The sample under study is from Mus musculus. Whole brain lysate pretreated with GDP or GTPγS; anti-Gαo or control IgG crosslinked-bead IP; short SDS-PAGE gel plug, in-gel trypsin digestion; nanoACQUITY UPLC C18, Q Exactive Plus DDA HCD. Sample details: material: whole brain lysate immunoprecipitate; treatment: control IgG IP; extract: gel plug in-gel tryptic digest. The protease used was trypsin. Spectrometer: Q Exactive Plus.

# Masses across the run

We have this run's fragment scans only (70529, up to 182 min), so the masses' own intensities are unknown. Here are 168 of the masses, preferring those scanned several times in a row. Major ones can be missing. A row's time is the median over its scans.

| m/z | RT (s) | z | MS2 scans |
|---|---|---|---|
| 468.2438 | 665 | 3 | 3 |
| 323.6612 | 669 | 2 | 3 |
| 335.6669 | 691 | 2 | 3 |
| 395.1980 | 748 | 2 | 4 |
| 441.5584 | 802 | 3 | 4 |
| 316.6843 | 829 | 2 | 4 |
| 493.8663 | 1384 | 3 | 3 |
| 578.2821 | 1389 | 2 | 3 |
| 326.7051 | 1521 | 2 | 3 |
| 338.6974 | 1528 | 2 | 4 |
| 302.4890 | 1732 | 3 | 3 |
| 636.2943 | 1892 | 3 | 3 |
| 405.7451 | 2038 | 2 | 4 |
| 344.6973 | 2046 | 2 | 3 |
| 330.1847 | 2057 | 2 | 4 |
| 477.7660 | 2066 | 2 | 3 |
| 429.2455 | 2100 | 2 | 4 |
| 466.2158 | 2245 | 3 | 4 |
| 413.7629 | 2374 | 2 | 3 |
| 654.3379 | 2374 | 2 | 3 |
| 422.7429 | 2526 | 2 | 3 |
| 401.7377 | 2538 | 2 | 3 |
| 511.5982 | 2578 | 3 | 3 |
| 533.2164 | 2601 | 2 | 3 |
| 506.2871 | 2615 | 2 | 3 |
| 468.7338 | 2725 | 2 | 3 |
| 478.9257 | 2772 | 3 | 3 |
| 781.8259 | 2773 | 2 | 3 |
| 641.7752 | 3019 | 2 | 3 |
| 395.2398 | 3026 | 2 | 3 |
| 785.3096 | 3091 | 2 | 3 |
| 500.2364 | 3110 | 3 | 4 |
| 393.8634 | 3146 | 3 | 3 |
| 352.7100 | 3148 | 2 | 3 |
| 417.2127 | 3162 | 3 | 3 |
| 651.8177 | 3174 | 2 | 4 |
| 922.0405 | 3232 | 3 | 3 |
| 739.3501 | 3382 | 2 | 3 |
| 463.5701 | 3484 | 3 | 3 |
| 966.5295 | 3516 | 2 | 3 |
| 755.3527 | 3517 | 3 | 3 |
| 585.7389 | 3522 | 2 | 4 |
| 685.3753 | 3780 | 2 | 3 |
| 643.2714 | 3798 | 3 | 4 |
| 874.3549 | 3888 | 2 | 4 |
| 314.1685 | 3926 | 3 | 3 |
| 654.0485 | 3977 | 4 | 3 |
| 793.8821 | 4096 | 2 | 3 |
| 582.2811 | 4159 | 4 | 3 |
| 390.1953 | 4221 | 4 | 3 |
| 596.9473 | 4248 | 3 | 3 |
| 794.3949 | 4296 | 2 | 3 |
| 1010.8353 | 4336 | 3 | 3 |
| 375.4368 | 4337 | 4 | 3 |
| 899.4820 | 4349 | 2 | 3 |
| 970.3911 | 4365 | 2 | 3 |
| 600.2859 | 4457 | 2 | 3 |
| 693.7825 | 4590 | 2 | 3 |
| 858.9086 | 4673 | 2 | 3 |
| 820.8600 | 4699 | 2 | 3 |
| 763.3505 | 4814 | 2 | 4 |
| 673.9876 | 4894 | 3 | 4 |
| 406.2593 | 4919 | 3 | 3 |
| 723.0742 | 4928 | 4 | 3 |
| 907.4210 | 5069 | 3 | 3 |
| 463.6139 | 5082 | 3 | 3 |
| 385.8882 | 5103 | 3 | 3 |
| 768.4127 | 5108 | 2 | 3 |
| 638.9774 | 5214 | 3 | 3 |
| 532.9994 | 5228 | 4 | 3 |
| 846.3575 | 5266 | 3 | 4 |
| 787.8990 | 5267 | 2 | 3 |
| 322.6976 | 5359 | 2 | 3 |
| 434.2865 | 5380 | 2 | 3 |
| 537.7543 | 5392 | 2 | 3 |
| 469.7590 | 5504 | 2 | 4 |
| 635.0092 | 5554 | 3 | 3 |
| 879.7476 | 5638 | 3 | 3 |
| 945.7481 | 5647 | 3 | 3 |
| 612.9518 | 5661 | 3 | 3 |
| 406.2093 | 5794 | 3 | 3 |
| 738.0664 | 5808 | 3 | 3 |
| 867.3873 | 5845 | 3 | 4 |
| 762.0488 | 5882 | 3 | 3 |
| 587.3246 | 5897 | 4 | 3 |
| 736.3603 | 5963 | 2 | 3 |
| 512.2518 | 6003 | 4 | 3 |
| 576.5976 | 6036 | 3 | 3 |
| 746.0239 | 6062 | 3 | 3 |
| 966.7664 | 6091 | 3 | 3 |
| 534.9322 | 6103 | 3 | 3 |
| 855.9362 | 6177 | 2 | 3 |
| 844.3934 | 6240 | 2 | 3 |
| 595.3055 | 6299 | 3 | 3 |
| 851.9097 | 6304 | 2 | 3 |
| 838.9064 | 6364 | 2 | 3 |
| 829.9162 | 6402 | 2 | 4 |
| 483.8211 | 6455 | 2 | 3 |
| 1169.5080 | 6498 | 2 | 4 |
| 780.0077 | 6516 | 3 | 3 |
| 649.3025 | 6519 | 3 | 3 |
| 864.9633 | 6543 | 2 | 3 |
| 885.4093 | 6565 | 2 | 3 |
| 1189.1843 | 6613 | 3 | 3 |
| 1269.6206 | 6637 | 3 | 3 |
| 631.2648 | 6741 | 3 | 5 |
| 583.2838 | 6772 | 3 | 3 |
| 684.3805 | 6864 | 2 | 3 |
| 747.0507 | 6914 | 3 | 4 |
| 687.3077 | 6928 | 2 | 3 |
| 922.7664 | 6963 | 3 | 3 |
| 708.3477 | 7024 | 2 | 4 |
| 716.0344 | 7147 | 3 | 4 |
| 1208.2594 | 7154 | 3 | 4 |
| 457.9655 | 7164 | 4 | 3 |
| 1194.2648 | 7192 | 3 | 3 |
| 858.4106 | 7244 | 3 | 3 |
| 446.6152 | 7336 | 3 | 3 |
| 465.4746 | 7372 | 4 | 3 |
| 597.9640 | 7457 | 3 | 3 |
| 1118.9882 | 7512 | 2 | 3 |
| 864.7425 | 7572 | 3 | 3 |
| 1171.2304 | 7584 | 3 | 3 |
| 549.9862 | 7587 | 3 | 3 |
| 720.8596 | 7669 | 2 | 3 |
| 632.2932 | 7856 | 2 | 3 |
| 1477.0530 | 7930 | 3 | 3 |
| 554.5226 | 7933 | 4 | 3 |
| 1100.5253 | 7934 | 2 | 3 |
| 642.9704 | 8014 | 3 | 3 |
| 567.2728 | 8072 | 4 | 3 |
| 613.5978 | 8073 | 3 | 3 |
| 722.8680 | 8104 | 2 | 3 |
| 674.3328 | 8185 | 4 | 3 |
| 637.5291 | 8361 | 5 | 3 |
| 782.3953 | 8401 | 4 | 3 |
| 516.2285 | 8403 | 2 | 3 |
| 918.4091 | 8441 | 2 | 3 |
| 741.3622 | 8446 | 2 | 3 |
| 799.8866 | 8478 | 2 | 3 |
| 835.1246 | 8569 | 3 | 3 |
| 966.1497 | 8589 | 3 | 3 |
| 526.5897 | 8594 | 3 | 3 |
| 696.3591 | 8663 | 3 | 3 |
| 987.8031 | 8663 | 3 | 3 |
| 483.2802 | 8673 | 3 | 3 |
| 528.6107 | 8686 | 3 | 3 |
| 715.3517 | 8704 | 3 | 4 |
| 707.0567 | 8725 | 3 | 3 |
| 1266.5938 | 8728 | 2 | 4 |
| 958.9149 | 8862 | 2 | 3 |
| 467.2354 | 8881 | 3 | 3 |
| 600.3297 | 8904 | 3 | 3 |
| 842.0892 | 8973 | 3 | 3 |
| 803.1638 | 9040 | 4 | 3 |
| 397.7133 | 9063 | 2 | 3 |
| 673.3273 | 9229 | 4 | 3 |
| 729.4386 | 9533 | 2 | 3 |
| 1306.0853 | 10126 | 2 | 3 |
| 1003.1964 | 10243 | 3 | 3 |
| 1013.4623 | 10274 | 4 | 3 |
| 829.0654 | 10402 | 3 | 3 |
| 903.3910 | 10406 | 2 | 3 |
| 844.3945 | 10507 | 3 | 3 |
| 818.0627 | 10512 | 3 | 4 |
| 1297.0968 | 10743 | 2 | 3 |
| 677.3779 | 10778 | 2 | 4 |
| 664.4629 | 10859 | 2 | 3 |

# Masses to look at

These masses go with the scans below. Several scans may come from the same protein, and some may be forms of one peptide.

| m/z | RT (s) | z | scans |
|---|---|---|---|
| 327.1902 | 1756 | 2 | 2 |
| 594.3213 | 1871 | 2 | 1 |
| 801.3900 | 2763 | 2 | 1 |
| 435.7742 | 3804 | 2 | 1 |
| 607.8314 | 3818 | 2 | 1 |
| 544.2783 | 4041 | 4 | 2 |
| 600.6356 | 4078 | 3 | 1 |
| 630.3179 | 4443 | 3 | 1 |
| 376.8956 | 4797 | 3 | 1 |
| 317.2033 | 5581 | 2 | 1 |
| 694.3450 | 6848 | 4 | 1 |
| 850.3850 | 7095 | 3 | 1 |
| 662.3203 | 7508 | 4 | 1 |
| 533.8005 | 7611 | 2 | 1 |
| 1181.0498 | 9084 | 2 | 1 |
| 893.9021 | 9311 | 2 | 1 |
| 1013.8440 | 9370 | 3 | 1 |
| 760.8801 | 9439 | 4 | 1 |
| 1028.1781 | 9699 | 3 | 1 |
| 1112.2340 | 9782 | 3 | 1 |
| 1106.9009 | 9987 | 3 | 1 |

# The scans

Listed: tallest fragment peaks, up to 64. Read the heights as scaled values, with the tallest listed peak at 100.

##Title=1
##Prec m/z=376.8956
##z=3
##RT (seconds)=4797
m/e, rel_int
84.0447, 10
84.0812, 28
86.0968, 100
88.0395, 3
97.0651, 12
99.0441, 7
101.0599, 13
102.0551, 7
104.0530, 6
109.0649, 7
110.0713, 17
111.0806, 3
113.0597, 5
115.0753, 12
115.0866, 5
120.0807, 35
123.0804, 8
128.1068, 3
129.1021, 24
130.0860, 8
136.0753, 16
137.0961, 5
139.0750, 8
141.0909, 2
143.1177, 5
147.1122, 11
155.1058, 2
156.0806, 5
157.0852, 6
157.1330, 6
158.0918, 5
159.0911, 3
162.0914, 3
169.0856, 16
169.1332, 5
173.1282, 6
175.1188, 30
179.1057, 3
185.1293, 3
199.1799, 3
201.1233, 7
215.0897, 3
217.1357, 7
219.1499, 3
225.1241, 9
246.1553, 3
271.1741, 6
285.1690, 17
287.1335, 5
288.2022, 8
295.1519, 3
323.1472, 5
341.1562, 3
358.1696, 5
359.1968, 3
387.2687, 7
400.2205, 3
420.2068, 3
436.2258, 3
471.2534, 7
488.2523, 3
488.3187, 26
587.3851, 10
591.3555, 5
Plausible peptides:
#1 LATNAAVTVLR 99%
From: T-complex protein 1 subunit theta (Cct8, P42932)
Matched peaks: immonium L/I = 86.0968 | y1 = 175.1188 | y4 = 488.3187 | y5 = 587.3851 | y2 = 288.2022 | y3 = 387.2687 | b5 = 471.2534 | a2 = 157.1330 | y2-NH3 = 271.1741 | y1-NH3 = 158.0918 | internal ATN = 287.1335 | internal ATNA = 358.1696 | b2 = 185.1293 | b4 = 400.2205

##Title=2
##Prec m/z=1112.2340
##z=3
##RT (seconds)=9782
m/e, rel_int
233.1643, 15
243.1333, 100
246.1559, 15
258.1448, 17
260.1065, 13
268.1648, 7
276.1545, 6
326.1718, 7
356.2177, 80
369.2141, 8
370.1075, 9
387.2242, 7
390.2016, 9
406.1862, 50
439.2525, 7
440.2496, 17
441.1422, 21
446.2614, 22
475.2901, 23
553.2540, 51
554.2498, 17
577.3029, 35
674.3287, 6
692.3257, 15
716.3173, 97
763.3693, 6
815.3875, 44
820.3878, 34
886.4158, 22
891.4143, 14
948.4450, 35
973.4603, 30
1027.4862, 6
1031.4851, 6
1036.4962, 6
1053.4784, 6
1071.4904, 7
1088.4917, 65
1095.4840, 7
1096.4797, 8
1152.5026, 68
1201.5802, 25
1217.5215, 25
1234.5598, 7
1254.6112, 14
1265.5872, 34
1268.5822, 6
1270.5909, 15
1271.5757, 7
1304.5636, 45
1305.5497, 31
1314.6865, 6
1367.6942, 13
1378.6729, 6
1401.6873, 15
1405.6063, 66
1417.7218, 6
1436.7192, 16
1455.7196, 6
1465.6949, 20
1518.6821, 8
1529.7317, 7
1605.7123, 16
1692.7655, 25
Plausible peptides:
#1 LELFPVELEKDSEGLGISIIGM(+15.99)GAGADMGLEK 90%
From: Neurabin-2 (Ppp1r9b, Q6R891)
Matched peaks: b2 = 243.1333 | b3 = 356.2177 | y12 = 1152.5026 | y10 = 948.4450 | y5 = 577.3029 | y13 = 1265.5872 | y8 = 820.3878 | y13-CH4SO = 1201.5802 | y4 = 446.2614 | y15 = 1465.6949 | y2-H2O = 258.1448 | b28-NH3^2 = 1436.7192 | y6 = 692.3257 | y9 = 891.4143 | internal ELF = 390.2016 | y11 iso1 = 1096.4797 | internal PVEL = 439.2525 | y11 = 1095.4840 | internal PVE = 326.1718 | y7 = 763.3693 | y14 = 1378.6729 | y6-H2O = 674.3287 | y11-CH4SO = 1031.4851 | y2 = 276.1545
Probably mixed in: ATLTADTSSSTAYMQLSSLTSEDSAVYFC(+57.02)AR/3 at m/z 1112.18, with y2 = 246.1559 | b4 = 387.2242 | y3 = 406.1862 | y4 = 553.2540 | y5 = 716.3173 | y6 = 815.3875 | y8 = 973.4603 | y10 = 1217.5215 | y11 = 1304.5636 | y12 = 1405.6063 | y13 = 1518.6821 | y14 = 1605.7123

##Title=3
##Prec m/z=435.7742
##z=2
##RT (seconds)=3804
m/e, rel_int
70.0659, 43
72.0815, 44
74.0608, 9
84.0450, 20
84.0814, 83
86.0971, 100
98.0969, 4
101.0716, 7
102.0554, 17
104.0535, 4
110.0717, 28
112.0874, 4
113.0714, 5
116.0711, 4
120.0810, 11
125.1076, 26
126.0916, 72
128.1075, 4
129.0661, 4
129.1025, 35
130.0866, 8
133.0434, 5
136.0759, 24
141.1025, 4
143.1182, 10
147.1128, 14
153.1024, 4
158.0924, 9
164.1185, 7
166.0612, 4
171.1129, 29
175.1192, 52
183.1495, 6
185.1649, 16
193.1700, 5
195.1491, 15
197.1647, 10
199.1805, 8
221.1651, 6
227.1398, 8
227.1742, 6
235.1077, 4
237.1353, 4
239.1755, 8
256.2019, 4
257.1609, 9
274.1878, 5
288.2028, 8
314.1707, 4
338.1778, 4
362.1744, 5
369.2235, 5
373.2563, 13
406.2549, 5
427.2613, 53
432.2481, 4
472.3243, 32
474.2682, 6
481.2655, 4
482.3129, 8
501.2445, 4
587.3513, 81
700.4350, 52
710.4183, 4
Plausible peptides:
#1 (+42.01)-KLDVVVR 90%
From: Neurabin-2 (Ppp1r9b, Q6R891)
Matched peaks: immonium L/I = 86.0971 | immonium K-NH3 = 84.0814 | y5 = 587.3513 | prec-NH3^2 = 427.2613 | y1 = 175.1192 | y6 = 700.4350 | immonium V = 72.0815 | y4 = 472.3243 | b1 = 171.1129 | y3 = 373.2563 | a1 = 143.1182 | y2-NH3 = 257.1609 | y1-NH3 = 158.0924 | y2 = 274.1878 | a2 = 256.2019 | immonium R-NH3 = 112.0874 | b4-NH3 = 481.2655 | internal DVV = 314.1707

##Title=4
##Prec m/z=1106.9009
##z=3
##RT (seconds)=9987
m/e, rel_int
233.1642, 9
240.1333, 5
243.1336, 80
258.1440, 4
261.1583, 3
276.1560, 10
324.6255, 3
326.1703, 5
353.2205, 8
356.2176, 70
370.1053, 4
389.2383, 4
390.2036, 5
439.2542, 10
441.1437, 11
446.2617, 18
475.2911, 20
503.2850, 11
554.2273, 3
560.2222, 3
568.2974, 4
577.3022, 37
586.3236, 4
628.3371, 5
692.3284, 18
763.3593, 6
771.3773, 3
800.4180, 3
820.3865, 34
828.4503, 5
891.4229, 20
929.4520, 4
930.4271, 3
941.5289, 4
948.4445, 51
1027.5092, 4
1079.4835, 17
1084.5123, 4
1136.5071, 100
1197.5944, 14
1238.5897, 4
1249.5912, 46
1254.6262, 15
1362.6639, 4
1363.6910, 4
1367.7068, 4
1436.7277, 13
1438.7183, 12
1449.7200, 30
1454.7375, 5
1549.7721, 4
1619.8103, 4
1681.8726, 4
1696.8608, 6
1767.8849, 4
Compared with scan 2, the neutral mass is about 16.00 Da lighter. The peaks in common include scan 2's y2, y4, y5, y6, y7, y8, y9 and y10. Shifted by that mass: that scan's y11 to 1079.4835, y12 to 1136.5071, y13 to 1249.5912, y14 to 1362.6639.
Plausible peptides:
#1 LELFPVELEKDSEGLGISIIGMGAGADMGLEK 99%
From: Neurabin-2 (Ppp1r9b, Q6R891)
Matched peaks: y12 = 1136.5071 | b2 = 243.1336 | b3 = 356.2176 | y10 = 948.4445 | y13 = 1249.5912 | y5 = 577.3022 | y8 = 820.3865 | a4 = 475.2911 | y9 = 891.4229 | y6 = 692.3284 | y4 = 446.2617 | y11 = 1079.4835 | b4 = 503.2850 | y2 = 276.1560 | internal PVEL = 439.2542 | internal LF-CO = 233.1642 | y7 = 763.3593 | internal PVE = 326.1703 | internal ELF = 390.2036 | b7 = 828.4503 | y17 = 1619.8103 | y2-H2O = 258.1440 | b8 = 941.5289 | y14 = 1362.6639 | y3 = 389.2383 | internal PVELE = 568.2974 | b15-H2O = 1681.8726 | y10-H2O = 930.4271 | internal LF = 261.1583

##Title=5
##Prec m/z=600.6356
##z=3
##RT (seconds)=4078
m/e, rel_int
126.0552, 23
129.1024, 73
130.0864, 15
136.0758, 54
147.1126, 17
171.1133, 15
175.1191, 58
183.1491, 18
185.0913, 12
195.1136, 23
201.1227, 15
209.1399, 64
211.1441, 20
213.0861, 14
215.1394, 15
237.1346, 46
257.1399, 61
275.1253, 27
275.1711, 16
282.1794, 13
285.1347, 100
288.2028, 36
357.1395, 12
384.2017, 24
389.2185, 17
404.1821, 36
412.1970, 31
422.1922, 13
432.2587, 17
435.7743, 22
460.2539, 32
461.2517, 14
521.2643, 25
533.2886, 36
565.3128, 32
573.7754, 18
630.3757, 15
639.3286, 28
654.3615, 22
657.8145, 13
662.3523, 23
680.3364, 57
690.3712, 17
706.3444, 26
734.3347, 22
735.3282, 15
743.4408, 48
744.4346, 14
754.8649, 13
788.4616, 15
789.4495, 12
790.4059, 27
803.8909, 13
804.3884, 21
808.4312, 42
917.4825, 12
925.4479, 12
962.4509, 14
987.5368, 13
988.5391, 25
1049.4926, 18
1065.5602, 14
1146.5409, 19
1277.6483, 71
Plausible peptides:
#1 PPPPPPAPSGDGATEKER 99%
From: Neurabin-2 (Ppp1r9b, Q6R891)
Matched peaks: y1 = 175.1191 | internal PPPPA = 460.2539 | b6-H2O = 565.3128 | y7 = 790.4059 | y14^2 = 706.3444 | y5 = 662.3523 | b2 = 195.1136 | b7 = 654.3615 | b17-H2O^2 = 804.3884 | y11 = 1146.5409 | y11^2 = 573.7754 | y10 = 1049.4926 | y3 = 432.2587 | b4 = 389.2185 | y9 = 962.4509 | y15^2 = 754.8649 | y13^2 = 657.8145 | internal PSGD = 357.1395

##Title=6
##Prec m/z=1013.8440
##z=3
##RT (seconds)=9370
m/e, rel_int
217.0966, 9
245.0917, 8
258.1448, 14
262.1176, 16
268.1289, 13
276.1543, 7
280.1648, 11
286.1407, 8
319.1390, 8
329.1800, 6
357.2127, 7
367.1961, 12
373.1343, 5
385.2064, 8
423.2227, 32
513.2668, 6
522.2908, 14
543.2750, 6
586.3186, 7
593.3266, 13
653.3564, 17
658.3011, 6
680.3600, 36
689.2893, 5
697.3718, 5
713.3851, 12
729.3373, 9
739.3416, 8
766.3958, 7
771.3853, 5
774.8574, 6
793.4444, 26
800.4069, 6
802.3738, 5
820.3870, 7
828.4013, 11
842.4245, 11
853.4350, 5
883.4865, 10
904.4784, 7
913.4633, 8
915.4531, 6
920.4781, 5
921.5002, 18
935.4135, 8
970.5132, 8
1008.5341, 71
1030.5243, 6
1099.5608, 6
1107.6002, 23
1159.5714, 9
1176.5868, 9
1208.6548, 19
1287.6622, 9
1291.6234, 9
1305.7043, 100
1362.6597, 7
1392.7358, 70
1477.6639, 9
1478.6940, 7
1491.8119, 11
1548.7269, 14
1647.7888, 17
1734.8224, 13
Plausible peptides:
#1 FNGSTEALDKLDADAVSPTVSQLSAVFEK 99%
From: Neurabin-2 (Ppp1r9b, Q6R891)
Matched peaks: y12 = 1305.7043 | y9 = 1008.5341 | y13 = 1392.7358 | y6 = 680.3600 | y3 = 423.2227 | y7 = 793.4444 | y10 = 1107.6002 | y11 = 1208.6548 | y8 = 921.5002 | b16 = 1647.7888 | y12^2 = 653.3564 | b2 = 262.1176 | y2-H2O = 258.1448 | b15 = 1548.7269 | y4 = 522.2908 | y5 = 593.3266 | b17 = 1734.8224 | y14 = 1491.8119 | b14 = 1477.6639 | b11 = 1176.5868 | b12 = 1291.6234 | b11-NH3 = 1159.5714 | internal DAV = 286.1407 | b14^2 = 739.3416 | internal VSPT = 385.2064 | b3 = 319.1390 | b2-NH3 = 245.0917 | b9 = 935.4135 | internal LDK = 357.2127 | b13 = 1362.6597 | y2 = 276.1543 | y8-NH3 = 904.4784 | b8 = 820.3870 | b15^2 = 774.8574 | internal PTVSQ = 513.2668 | internal SQL = 329.1800 | b8-H2O = 802.3738 | b7-H2O = 689.2893 | internal DADA = 373.1343

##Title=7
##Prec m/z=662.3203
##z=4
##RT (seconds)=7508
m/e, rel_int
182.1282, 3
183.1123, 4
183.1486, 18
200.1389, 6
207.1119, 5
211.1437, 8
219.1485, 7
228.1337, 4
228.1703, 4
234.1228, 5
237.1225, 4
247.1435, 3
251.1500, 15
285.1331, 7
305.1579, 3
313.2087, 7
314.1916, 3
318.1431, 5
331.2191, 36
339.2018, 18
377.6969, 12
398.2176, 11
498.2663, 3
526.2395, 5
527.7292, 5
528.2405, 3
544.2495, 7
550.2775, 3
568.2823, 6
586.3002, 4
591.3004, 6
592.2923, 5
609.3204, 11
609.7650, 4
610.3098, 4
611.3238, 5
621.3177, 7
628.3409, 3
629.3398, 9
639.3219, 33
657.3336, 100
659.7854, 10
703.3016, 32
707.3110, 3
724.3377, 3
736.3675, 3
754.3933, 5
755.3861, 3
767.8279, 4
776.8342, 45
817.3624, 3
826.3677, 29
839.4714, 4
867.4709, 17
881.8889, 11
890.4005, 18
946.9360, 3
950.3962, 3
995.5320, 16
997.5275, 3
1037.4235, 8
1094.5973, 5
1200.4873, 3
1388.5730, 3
Plausible peptides:
#1 IHFSTAPIQVFSTYSNEDYDRR 99%
From: Neurabin-2 (Ppp1r9b, Q6R891)
Matched peaks: b6 = 657.3336 | y12^2 = 776.8342 | y2 = 331.2191 | b6-H2O = 639.3219 | y11^2 = 703.3016 | y13^2 = 826.3677 | internal PI-CO = 183.1486 | y14^2 = 890.4005 | internal PIQ = 339.2018 | b8 = 867.4709 | b9 = 995.5320 | b2 = 251.1500 | b7^2 = 377.6969 | y14-NH3^2 = 881.8889 | b3 = 398.2176 | y10^2 = 659.7854 | a6 = 629.3398 | internal PI = 211.1437 | y8-NH3 = 1037.4235 | y6^3 = 285.1331 | y2-H2O = 313.2087 | internal VF-CO = 219.1485 | y4-H2O = 591.3004 | internal QV-CO = 200.1389 | b5-H2O = 568.2823 | b7 = 754.3933 | y8^2 = 527.7292 | b10 = 1094.5973 | b4-H2O^2 = 234.1228 | b5 = 586.3002 | a8 = 839.4714 | y12-H2O^2 = 767.8279 | internal QV = 228.1337 | internal VF = 247.1435 | y2-NH3 = 314.1916 | y7-NH3 = 950.3962 | y9-NH3 = 1200.4873 | y13-H2O^2 = 817.3624 | b9^2 = 498.2663 | y15^2 = 946.9360 | y5-NH3 = 707.3110 | y5 = 724.3377 | y4^2 = 305.1579 | y11-NH3 = 1388.5730

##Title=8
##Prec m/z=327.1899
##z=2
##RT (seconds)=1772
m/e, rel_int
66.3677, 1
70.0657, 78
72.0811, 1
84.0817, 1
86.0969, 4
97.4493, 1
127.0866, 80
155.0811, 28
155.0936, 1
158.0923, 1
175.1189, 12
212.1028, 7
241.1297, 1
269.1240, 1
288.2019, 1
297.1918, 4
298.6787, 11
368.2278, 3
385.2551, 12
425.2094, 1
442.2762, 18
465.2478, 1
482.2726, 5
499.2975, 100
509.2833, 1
Plausible peptides:
#1 GPGGPLR 99%
From: Neurabin-2 (Ppp1r9b, Q6R891) (or a close relative)
Matched peaks: y5 = 499.2975 | a2 = 127.0866 | immonium P = 70.0657 | b2 = 155.0811 | y4 = 442.2762 | y3 = 385.2551 | y1 = 175.1189 | y6^2 = 298.6787 | b3 = 212.1028 | y5-NH3 = 482.2726 | immonium L/I = 86.0969 | y3-NH3 = 368.2278 | y2 = 288.2019 | b4 = 269.1240 | a4 = 241.1297 | y1-NH3 = 158.0923

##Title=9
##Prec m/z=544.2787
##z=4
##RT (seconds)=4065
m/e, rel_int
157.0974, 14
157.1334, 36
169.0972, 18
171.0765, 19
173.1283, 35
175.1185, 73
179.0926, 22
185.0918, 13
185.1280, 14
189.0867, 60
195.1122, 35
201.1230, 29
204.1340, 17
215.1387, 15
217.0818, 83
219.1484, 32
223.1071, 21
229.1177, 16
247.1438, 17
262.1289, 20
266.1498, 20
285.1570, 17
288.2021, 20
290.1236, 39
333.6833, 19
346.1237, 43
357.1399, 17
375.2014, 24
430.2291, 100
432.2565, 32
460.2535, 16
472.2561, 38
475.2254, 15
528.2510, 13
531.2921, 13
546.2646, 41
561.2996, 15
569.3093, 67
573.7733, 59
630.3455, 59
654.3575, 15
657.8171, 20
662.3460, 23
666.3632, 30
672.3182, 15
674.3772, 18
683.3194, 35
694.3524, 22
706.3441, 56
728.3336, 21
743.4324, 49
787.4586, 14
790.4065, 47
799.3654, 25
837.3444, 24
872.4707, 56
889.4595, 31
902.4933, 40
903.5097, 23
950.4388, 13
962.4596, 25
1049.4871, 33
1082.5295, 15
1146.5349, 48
Compared with scan 5, this peptide measures about 374.20 Da heavier. The peaks in common include that scan's y5, y7, y9, y10, y11, y11^2, y13^2 and y14^2. Moved by the same mass: that scan's b2 to 569.3093 (b5 here).
Plausible peptides:
#1 VFQPPPPPPAPSGDGATEKER 99%
From: Neurabin-2 (Ppp1r9b, Q6R891)
Matched peaks: internal ATEK = 430.2291 | y1 = 175.1185 | b5 = 569.3093 | y11^2 = 573.7733 | y14^2 = 706.3441 | y11 = 1146.5349 | y7 = 790.4065 | b4 = 472.2561 | y10 = 1049.4871 | y3 = 432.2565 | a2 = 219.1484 | b6 = 666.3632 | y9 = 962.4596 | b3 = 375.2014 | y5 = 662.3460 | internal PPA = 266.1498 | y13^2 = 657.8171 | b2 = 247.1438 | internal PSGD = 357.1399 | internal PPPPA = 460.2535 | y4 = 561.2996

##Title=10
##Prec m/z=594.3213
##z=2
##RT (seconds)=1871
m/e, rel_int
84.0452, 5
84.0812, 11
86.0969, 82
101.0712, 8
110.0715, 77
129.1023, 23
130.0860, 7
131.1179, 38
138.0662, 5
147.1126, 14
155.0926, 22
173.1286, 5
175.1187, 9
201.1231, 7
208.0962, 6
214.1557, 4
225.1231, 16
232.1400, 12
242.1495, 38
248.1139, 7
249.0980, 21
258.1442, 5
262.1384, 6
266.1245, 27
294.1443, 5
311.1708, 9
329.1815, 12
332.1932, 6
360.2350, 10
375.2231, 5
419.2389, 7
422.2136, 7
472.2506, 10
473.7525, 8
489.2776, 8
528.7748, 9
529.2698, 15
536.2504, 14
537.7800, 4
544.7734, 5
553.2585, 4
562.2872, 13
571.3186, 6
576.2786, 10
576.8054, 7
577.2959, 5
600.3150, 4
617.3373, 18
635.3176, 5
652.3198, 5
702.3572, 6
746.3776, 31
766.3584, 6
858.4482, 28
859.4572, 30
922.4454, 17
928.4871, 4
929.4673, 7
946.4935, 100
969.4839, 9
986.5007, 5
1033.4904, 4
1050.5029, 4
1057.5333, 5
Plausible peptides:
#1 LQSLEQEKGR 99%
From: Neurabin-2 (Ppp1r9b, Q6R891)
Matched peaks: y8 = 946.4935 | immonium L/I = 86.0969 | b2 = 242.1495 | y6 = 746.3776 | y7 = 859.4572 | y5 = 617.3373 | b2-NH3 = 225.1231 | y9-NH3^2 = 529.2698 | b3 = 329.1815 | y2 = 232.1400 | immonium K-NH3 = 84.0812 | y3 = 360.2350 | y4-NH3 = 472.2506 | y9-H2O^2 = 528.7748 | b3-H2O = 311.1708 | y1 = 175.1187 | y4 = 489.2776 | y8^2 = 473.7525 | immonium Q = 101.0712 | y8-NH3 = 929.4673 | internal SL = 201.1231 | internal EK = 258.1442 | y9-NH3 = 1057.5333 | internal SL-CO = 173.1286 | immonium E-H2O = 84.0452 | y5-NH3 = 600.3150 | y8-H2O = 928.4871 | y9^2 = 537.7800 | a2 = 214.1557

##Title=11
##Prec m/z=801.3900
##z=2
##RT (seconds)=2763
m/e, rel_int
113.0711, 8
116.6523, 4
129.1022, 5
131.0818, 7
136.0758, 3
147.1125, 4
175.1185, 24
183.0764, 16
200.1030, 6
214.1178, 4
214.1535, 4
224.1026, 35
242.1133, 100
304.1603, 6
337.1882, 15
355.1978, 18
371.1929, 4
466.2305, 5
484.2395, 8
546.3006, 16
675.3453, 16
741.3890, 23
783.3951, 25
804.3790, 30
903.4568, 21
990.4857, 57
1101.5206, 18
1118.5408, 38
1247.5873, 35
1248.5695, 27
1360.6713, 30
Plausible peptides:
#1 (+42.01)-AQLEQSVEENKER 85%
From: Neurabin-2 (Ppp1r9b, Q6R891)
Matched peaks: b2 = 242.1133 | y8 = 990.4857 | y9 = 1118.5408 | b2-H2O = 224.1026 | y10 = 1247.5873 | y11 = 1360.6713 | y6 = 804.3790 | y1 = 175.1185 | y7 = 903.4568 | y9-NH3 = 1101.5206 | b3 = 355.1978 | y4 = 546.3006 | y5 = 675.3453 | b3-H2O = 337.1882 | b4 = 484.2395 | y2 = 304.1603 | b4-H2O = 466.2305 | internal QLE = 371.1929 | a2 = 214.1178

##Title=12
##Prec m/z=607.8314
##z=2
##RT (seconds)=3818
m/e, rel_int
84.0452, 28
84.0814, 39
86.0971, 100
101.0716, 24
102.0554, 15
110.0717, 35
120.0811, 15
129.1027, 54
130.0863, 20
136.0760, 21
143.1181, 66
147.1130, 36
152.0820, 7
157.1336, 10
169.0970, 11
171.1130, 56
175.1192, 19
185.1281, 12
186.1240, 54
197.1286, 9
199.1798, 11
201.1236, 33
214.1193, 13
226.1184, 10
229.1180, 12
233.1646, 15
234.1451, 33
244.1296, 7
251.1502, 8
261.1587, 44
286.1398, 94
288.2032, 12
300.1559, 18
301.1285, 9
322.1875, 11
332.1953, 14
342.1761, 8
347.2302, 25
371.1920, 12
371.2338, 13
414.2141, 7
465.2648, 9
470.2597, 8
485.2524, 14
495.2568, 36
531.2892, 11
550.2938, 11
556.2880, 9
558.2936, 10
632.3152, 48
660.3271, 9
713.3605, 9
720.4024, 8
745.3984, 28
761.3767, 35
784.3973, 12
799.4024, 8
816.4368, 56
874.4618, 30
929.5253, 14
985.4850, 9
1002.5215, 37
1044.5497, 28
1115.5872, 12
Plausible peptides:
#1 VADIALHYANK 99%
From: T-complex protein 1 subunit theta (Cct8, P42932)
Matched peaks: immonium L/I = 86.0971 | b3 = 286.1398 | a2 = 143.1181 | b2 = 171.1130 | y7 = 816.4368 | y1-H2O = 129.1027 | y5 = 632.3152 | y2 = 261.1587 | immonium K-NH3 = 84.0814 | y4 = 495.2568 | y1 = 147.1130 | immonium H = 110.0717 | internal DI-CO = 201.1236 | y9 = 1044.5497 | y6 = 745.3984 | immonium Y = 136.0760 | y1-NH3 = 130.0863 | internal ADI = 300.1559 | y8 = 929.5253 | y3 = 332.1953 | internal ALHY = 485.2524 | internal DI = 229.1180 | y10 = 1115.5872 | internal ADIA = 371.1920 | internal IA = 185.1281 | internal ALH = 322.1875 | y10^2 = 558.2936 | internal IA-CO = 157.1336 | internal HY = 301.1285 | y8^2 = 465.2648 | b5 = 470.2597 | b7 = 720.4024 | internal LH = 251.1502 | internal LHY = 414.2141 | y2-NH3 = 244.1296

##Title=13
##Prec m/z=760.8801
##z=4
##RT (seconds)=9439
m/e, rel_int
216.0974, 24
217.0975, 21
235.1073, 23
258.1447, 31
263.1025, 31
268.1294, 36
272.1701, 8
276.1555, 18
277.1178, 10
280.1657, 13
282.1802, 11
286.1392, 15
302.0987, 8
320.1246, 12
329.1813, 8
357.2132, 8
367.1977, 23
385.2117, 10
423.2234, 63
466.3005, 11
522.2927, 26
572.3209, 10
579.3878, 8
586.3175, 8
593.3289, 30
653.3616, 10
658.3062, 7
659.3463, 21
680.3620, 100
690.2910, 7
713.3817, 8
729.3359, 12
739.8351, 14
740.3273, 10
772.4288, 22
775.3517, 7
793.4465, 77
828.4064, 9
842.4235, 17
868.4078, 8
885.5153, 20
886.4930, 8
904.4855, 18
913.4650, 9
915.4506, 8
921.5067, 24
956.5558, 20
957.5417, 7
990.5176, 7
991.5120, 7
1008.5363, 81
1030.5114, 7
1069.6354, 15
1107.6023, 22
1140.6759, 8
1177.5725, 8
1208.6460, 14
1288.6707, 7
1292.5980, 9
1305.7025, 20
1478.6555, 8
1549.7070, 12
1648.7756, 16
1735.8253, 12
Compared with scan 6, this peptide measures about 0.98 Da heavier. Recurring here: that scan's y6, y7, y8, y9, y10, y11, y12 and y12^2. Moved by the same mass: scan 6's b2 to 263.1025, b3 to 320.1246, b11 to 1177.5725, b12 to 1292.5980, b14 to 1478.6555.
Plausible peptides:
#1 FN(+0.98)GSTEALDKLDADAVSPTVSQLSAVFEK 95%
From: Neurabin-2 (Ppp1r9b, Q6R891)
Matched peaks: y6 = 680.3620 | y9 = 1008.5363 | y7 = 793.4465 | y3 = 423.2234 | b2 = 263.1025 | y2-H2O = 258.1447 | y5 = 593.3289 | y4 = 522.2927 | internal SQ = 216.0974 | y8 = 921.5067 | a2 = 235.1073 | y10 = 1107.6023 | y12 = 1305.7025 | y8-NH3 = 904.4855 | y2 = 276.1555 | b16 = 1648.7756 | internal DAV = 286.1392 | y11 = 1208.6460 | b14^2 = 739.8351 | b15 = 1549.7070 | b17 = 1735.8253 | b3 = 320.1246 | y12^2 = 653.3616 | internal FE = 277.1178 | b12 = 1292.5980 | b11 = 1177.5725 | b14 = 1478.6555 | internal DAD = 302.0987 | internal LDK = 357.2132 | b17^2 = 868.4078 | internal SQL = 329.1813 | b15^2 = 775.3517 | y12-NH3 = 1288.6707 | y9-NH3 = 991.5120 | y9-H2O = 990.5176

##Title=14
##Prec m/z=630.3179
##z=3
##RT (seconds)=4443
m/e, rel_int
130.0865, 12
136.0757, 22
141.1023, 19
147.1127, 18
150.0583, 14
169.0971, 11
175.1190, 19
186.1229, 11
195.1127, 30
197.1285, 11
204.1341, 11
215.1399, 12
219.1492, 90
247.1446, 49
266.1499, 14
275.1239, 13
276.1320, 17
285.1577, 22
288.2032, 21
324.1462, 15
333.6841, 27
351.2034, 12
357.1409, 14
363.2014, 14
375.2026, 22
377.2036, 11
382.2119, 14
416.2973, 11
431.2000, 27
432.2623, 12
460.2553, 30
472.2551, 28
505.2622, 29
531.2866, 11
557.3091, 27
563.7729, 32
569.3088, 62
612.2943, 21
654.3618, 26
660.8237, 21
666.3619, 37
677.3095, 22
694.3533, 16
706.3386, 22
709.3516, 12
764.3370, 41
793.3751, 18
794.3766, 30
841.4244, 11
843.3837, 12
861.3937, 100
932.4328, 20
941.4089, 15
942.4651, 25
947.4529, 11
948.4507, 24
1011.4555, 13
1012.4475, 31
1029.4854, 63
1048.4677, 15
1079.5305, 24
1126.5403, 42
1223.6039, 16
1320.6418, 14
Against scan 9, the neutral mass is about 285.15 Da lighter. Shared peaks include scan 9's b2, b3, b4, b5 and b6. Moved by the same mass, divided by the ion's charge: that scan's y7 to 505.2622 (y5 here), y9 to 677.3095 (y7 here), y10 to 764.3370 (y8 here), y11 to 861.3937 (y9 here), y11^2 to 431.2000 (y9^2 here).
Plausible peptides:
#1 VFQPPPPPPAPSGDGATEK 99%
From: Neurabin-2 (Ppp1r9b, Q6R891)
Matched peaks: y9 = 861.3937 | a2 = 219.1492 | y11 = 1029.4854 | b5 = 569.3088 | b2 = 247.1446 | y12 = 1126.5403 | y8 = 764.3370 | b6 = 666.3619 | y12^2 = 563.7729 | internal PPPPA = 460.2553 | internal PP = 195.1127 | y5 = 505.2622 | b4 = 472.2551 | y9^2 = 431.2000 | internal PPPPPA = 557.3091 | b3 = 375.2026 | y7 = 677.3095 | y13^2 = 612.2943 | y14^2 = 660.8237 | y10 = 932.4328 | internal PA-CO = 141.1023 | y1 = 147.1127 | internal FQ = 276.1320 | internal PSGD = 357.1409 | internal PPPA = 363.2014 | internal PPA = 266.1499 | y14 = 1320.6418 | y15^2 = 709.3516 | y9-H2O = 843.3837 | y1-NH3 = 130.0865 | internal PA = 169.0971 | y3 = 377.2036

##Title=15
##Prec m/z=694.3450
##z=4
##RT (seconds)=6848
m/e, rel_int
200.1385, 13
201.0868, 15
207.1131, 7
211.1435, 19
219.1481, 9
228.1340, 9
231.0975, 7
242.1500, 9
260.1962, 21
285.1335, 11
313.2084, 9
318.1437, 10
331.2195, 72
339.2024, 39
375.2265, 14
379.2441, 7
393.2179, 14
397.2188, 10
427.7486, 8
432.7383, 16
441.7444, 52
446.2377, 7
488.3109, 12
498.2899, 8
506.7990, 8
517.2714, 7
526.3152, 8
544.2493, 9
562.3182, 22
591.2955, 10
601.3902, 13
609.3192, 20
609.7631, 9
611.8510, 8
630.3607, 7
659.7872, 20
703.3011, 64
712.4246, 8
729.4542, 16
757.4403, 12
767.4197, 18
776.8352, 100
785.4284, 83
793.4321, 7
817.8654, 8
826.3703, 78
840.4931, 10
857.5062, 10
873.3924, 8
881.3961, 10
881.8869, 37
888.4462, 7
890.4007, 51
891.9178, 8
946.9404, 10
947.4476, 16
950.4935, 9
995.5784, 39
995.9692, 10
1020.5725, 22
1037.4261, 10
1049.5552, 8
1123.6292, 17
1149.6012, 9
Against scan 7, this peptide measures about 128.10 Da heavier. Shared peaks include that scan's y2, y6^3, y10^2, y11^2, y12^2, y13^2, y14^2 and y15^2. Moved by the same mass, divided by the ion's charge: scan 7's b2 to 379.2441 (b3 here), b3 to 526.3152 (b4 here), b6 to 785.4284 (b7 here), b7^2 to 441.7444 (b8^2 here), b8 to 995.5784 (b9 here).
Plausible peptides:
#1 KIHFSTAPIQVFSTYSNEDYDRR 99%
From: Neurabin-2 (Ppp1r9b, Q6R891)
Matched peaks: y12^2 = 776.8352 | b7 = 785.4284 | y13^2 = 826.3703 | y2 = 331.2195 | y11^2 = 703.3011 | b8^2 = 441.7444 | y14^2 = 890.4007 | b9 = 995.5784 | internal PIQ = 339.2024 | y14-NH3^2 = 881.8869 | b10^2 = 562.3182 | y4 = 609.3192 | y10^2 = 659.7872 | internal PI = 211.1435 | b7-H2O = 767.4197 | b10 = 1123.6292 | b8-H2O^2 = 432.7383 | y15^2 iso1 = 947.4476 | b7^2 = 393.2179 | internal QV-CO = 200.1385 | a7 = 757.4403 | y6^3 = 285.1335 | y15^2 = 946.9404 | y8-NH3 = 1037.4261 | y4-H2O = 591.2955 | y14-H2O^2 = 881.3961 | internal QV = 228.1340 | internal IQ = 242.1500 | y2-H2O = 313.2084 | b4 = 526.3152 | b9^2 = 498.2899 | y13-NH3^2 = 817.8654 | b11^2 = 611.8510 | b3 = 379.2441

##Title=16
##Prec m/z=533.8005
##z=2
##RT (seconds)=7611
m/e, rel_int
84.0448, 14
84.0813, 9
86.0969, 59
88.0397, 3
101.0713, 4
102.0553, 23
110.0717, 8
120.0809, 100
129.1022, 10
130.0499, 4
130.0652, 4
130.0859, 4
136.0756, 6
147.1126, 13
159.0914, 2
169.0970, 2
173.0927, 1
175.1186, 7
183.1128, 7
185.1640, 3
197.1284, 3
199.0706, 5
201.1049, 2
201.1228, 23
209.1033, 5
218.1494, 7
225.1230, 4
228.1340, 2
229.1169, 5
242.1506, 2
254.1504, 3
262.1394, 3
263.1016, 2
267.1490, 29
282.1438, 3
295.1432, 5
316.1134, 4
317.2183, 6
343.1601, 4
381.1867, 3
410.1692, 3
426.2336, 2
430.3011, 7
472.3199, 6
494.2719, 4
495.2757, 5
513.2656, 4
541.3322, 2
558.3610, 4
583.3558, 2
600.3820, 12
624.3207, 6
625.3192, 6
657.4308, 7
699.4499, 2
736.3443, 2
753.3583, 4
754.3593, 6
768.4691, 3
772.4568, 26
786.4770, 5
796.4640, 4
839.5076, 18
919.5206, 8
Plausible peptides:
#1 FFDVQLGIK 99%
From: Mammalian ependymin-related protein 1 (Epdr1, Q99M71)
Matched peaks: immonium F = 120.0809 | immonium L/I = 86.0969 | a2 = 267.1490 | y7 = 772.4568 | immonium Q-NH3 = 84.0448 | y1 = 147.1126 | y1-H2O = 129.1022 | immonium K-NH3 = 84.0813 | y8 = 919.5206 | y6 = 657.4308 | y4 = 430.3011 | y3 = 317.2183 | b2 = 295.1432 | internal DVQ = 343.1601 | immonium Q = 101.0713 | y1-NH3 = 130.0859 | y5 = 558.3610 | immonium D = 88.0397 | b3 = 410.1692 | internal FD = 263.1016 | internal VQ = 228.1340 | internal QL = 242.1506 | y5-NH3 = 541.3322

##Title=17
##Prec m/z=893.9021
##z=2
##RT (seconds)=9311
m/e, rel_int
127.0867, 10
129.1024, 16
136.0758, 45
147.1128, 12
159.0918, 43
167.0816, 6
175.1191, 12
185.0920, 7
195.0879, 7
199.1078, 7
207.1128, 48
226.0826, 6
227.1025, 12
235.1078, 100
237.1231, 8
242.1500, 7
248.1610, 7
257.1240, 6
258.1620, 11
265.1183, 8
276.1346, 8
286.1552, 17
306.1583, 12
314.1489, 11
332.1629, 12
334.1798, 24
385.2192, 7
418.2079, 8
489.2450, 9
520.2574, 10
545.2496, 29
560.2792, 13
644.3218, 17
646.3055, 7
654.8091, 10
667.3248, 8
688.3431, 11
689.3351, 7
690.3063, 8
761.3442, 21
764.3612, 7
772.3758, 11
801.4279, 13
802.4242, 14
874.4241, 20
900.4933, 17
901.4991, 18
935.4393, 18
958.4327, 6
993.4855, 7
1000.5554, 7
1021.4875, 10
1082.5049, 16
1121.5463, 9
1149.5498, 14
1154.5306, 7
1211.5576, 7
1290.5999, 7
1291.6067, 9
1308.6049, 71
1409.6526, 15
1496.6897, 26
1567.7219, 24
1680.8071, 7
Plausible peptides: not identified
Seems to contain ions of: YAVWFGGSMLASTPEFYQVC(+57.02)HTK/3 at m/z 893.75, with y1 = 147.1128 | b2 = 235.1078 | y2 = 248.1610 | y3 = 385.2192 | b4 = 520.2574 | y4 = 545.2496 | y5 = 644.3218 | b5 = 667.3248 | y6 = 772.3758 | y7 = 935.4393 | y8 = 1082.5049 | y9 = 1211.5576 | y10 = 1308.6049 | y11 = 1409.6526 | y12 = 1496.6897 | y13 = 1567.7219 | y14 = 1680.8071

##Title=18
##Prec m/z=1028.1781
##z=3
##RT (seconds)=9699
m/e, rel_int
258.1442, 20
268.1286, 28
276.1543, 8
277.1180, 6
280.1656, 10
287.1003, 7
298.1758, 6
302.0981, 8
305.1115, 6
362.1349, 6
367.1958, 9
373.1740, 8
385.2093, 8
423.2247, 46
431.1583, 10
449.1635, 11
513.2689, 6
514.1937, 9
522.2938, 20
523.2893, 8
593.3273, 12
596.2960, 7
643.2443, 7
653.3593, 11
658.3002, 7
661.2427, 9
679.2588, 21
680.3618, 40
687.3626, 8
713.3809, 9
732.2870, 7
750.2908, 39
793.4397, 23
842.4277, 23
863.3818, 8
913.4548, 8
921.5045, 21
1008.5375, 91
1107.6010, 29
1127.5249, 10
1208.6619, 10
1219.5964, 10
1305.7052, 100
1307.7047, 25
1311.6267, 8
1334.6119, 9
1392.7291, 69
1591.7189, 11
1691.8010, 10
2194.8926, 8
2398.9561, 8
Compared with scan 6, the neutral mass is about 43.00 Da heavier. The peaks in common include scan 6's y7, y8, y9, y10, y11, y12, y12^2 and y13. Shifted by that mass: that scan's b8 to 863.3818, b11 to 1219.5964, b12 to 1334.6119, b15 to 1591.7189.
Plausible peptides:
#1 (+43.01)-FNGSTEALDKLDADAVSPTVSQLSAVFEK 85%
From: Neurabin-2 (Ppp1r9b, Q6R891)
Matched peaks: y12 = 1305.7052 | y9 = 1008.5375 | y13 = 1392.7291 | y3 = 423.2247 | y6 = 680.3618 | b7 = 750.2908 | y10 = 1107.6010 | y7 = 793.4397 | y8 = 921.5045 | b6 = 679.2588 | y2-H2O = 258.1442 | y4 = 522.2938 | y5 = 593.3273 | b15 = 1591.7189 | y12^2 = 653.3593 | y11 = 1208.6619 | internal PTV-H2O = 280.1656 | b11 = 1219.5964 | b12 = 1334.6119 | internal DAD = 302.0981 | internal VSPT = 385.2093 | b8 = 863.3818 | y2 = 276.1543 | b7-H2O = 732.2870 | internal FE = 277.1180 | internal PTVSQ = 513.2689 | internal PTV = 298.1758

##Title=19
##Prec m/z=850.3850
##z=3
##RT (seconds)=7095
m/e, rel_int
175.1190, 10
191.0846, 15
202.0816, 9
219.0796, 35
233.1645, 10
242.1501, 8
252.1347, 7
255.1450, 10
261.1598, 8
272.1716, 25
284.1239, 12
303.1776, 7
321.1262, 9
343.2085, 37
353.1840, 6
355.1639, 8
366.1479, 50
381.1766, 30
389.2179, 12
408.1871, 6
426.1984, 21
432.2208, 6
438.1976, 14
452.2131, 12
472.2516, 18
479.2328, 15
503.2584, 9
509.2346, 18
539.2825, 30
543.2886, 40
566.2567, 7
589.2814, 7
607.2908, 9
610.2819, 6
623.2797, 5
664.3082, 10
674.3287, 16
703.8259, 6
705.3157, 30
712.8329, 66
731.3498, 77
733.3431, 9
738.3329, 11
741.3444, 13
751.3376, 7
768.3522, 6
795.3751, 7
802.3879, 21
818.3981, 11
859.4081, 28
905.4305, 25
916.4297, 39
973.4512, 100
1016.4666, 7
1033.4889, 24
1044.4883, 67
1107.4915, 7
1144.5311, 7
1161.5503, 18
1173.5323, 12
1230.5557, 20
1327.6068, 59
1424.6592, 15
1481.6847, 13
Plausible peptides:
#1 SMFLQMGTTAGPPGEAGGGAGMAEAPR 90%
From: Neurabin-2 (Ppp1r9b, Q6R891)
Matched peaks: y11 = 973.4512 | y7 = 731.3498 | y12 = 1044.4883 | y16^2 = 712.8329 | y15 = 1327.6068 | b3 = 366.1479 | y5 = 543.2886 | y10 = 916.4297 | y3 = 343.2085 | b2 = 219.0796 | internal PPGE = 381.1766 | y9 = 859.4081 | y2 = 272.1716 | y8 = 802.3879 | y14 = 1230.5557 | y4 = 472.2516 | internal PPGEAG = 509.2346 | y6 = 674.3287 | a2 = 191.0846 | b4 = 479.2328 | y16 = 1424.6592 | y17 = 1481.6847 | y17^2 = 741.3444 | internal PGE = 284.1239 | internal FLQ = 389.2179 | internal PPGEA = 452.2131 | y13 = 1173.5323 | b6 = 738.3329 | y15^2 = 664.3082 | internal FL-CO = 233.1645 | y1 = 175.1190 | y2-NH3 = 255.1450 | b5 = 607.2908 | internal LQ = 242.1501 | internal FL = 261.1598 | internal PGEA = 355.1639 | internal GPP = 252.1347 | b11-H2O = 1107.4915 | b5-H2O = 589.2814 | y18-NH3^2 = 768.3522 | y16-H2O^2 = 703.8259

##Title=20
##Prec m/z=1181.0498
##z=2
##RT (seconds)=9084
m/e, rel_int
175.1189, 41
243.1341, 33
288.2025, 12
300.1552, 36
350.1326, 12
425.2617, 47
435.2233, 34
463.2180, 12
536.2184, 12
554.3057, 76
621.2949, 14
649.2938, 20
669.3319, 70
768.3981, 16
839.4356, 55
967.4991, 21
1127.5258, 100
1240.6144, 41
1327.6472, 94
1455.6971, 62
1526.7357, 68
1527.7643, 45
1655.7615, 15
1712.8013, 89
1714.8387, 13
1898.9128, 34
Plausible peptides:
#1 LEGYWGEAQSLC(+57.02)QAVDEHLR 99%
From: Neurabin-2 (Ppp1r9b, Q6R891)
Matched peaks: y9 = 1127.5258 | y11 = 1327.6472 | y15 = 1712.8013 | y4 = 554.3057 | y5 = 669.3319 | y13 = 1526.7357 | y12 = 1455.6971 | y7 = 839.4356 | y3 = 425.2617 | y1 = 175.1189 | y10 = 1240.6144 | b3 = 300.1552 | a4 = 435.2233 | b2 = 243.1341 | y8 = 967.4991 | b5 = 649.2938 | y6 = 768.3981 | b4 = 463.2180 | y2 = 288.2025 | internal EGY = 350.1326

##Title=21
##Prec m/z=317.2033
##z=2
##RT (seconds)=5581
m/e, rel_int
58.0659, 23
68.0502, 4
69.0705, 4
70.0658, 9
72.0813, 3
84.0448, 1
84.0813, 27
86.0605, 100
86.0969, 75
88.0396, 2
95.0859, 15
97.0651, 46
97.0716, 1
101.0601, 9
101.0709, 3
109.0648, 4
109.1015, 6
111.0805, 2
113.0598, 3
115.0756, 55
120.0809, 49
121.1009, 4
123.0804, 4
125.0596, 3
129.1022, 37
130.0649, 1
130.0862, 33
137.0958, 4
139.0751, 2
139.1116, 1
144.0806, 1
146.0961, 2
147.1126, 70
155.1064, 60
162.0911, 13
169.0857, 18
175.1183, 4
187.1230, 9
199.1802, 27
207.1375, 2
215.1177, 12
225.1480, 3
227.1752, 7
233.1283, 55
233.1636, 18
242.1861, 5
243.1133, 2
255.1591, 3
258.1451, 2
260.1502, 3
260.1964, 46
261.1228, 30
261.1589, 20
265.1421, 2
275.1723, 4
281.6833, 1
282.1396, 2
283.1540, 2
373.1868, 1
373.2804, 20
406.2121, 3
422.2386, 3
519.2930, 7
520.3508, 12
Plausible peptides: no reliable match

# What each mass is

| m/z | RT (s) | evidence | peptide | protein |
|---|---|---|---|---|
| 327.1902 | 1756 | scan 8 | GPGGPLR | Ppp1r9b (or a close relative) |
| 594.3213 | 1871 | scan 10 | LQSLEQEKGR | Ppp1r9b |
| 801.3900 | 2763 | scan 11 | (+42.01)-AQLEQSVEENKER | Ppp1r9b |
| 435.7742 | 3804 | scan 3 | (+42.01)-KLDVVVR | Ppp1r9b |
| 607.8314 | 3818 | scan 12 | VADIALHYANK | Cct8 |
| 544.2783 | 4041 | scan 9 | VFQPPPPPPAPSGDGATEKER | Ppp1r9b |
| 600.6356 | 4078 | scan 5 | PPPPPPAPSGDGATEKER | Ppp1r9b |
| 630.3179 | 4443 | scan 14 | VFQPPPPPPAPSGDGATEK | Ppp1r9b |
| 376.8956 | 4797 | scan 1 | LATNAAVTVLR | Cct8 |
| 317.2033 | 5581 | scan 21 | unknown | - |
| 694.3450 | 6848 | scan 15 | KIHFSTAPIQVFSTYSNEDYDRR | Ppp1r9b |
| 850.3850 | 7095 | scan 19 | SMFLQMGTTAGPPGEAGGGAGMAEAPR | Ppp1r9b |
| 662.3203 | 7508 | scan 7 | IHFSTAPIQVFSTYSNEDYDRR | Ppp1r9b |
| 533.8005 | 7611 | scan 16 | FFDVQLGIK | Epdr1 |
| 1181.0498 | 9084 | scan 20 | LEGYWGEAQSLC(+57.02)QAVDEHLR | Ppp1r9b |
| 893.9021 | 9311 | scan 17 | unknown | - |
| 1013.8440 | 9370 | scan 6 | FNGSTEALDKLDADAVSPTVSQLSAVFEK | Ppp1r9b |
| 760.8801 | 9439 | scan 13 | FN(+0.98)GSTEALDKLDADAVSPTVSQLSAVFEK | Ppp1r9b |
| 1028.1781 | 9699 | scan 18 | (+43.01)-FNGSTEALDKLDADAVSPTVSQLSAVFEK | Ppp1r9b |
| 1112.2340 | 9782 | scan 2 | LELFPVELEKDSEGLGISIIGM(+15.99)GAGADMGLEK | Ppp1r9b |
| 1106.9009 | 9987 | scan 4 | LELFPVELEKDSEGLGISIIGMGAGADMGLEK | Ppp1r9b |

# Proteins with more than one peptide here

- Scans 1 and 12: 2 peptides of T-complex protein 1 subunit theta (Cct8, P42932). These scans cover residues 297-307 and 510-520 of its 548 residues.
- Scans 2, 3, 4, 5, 6, 7, 8, 9, 10, 11, 13, 14, 15, 18, 19 and 20: 13 peptides of Neurabin-2 (Ppp1r9b, Q6R891). These scans cover residues 8-14, 59-85, 182-217, 250-270, 448-470, 492-523, 692-701, 707-719 and 723-742 of its 817 residues. 1 of the peptides could also come from a close relative.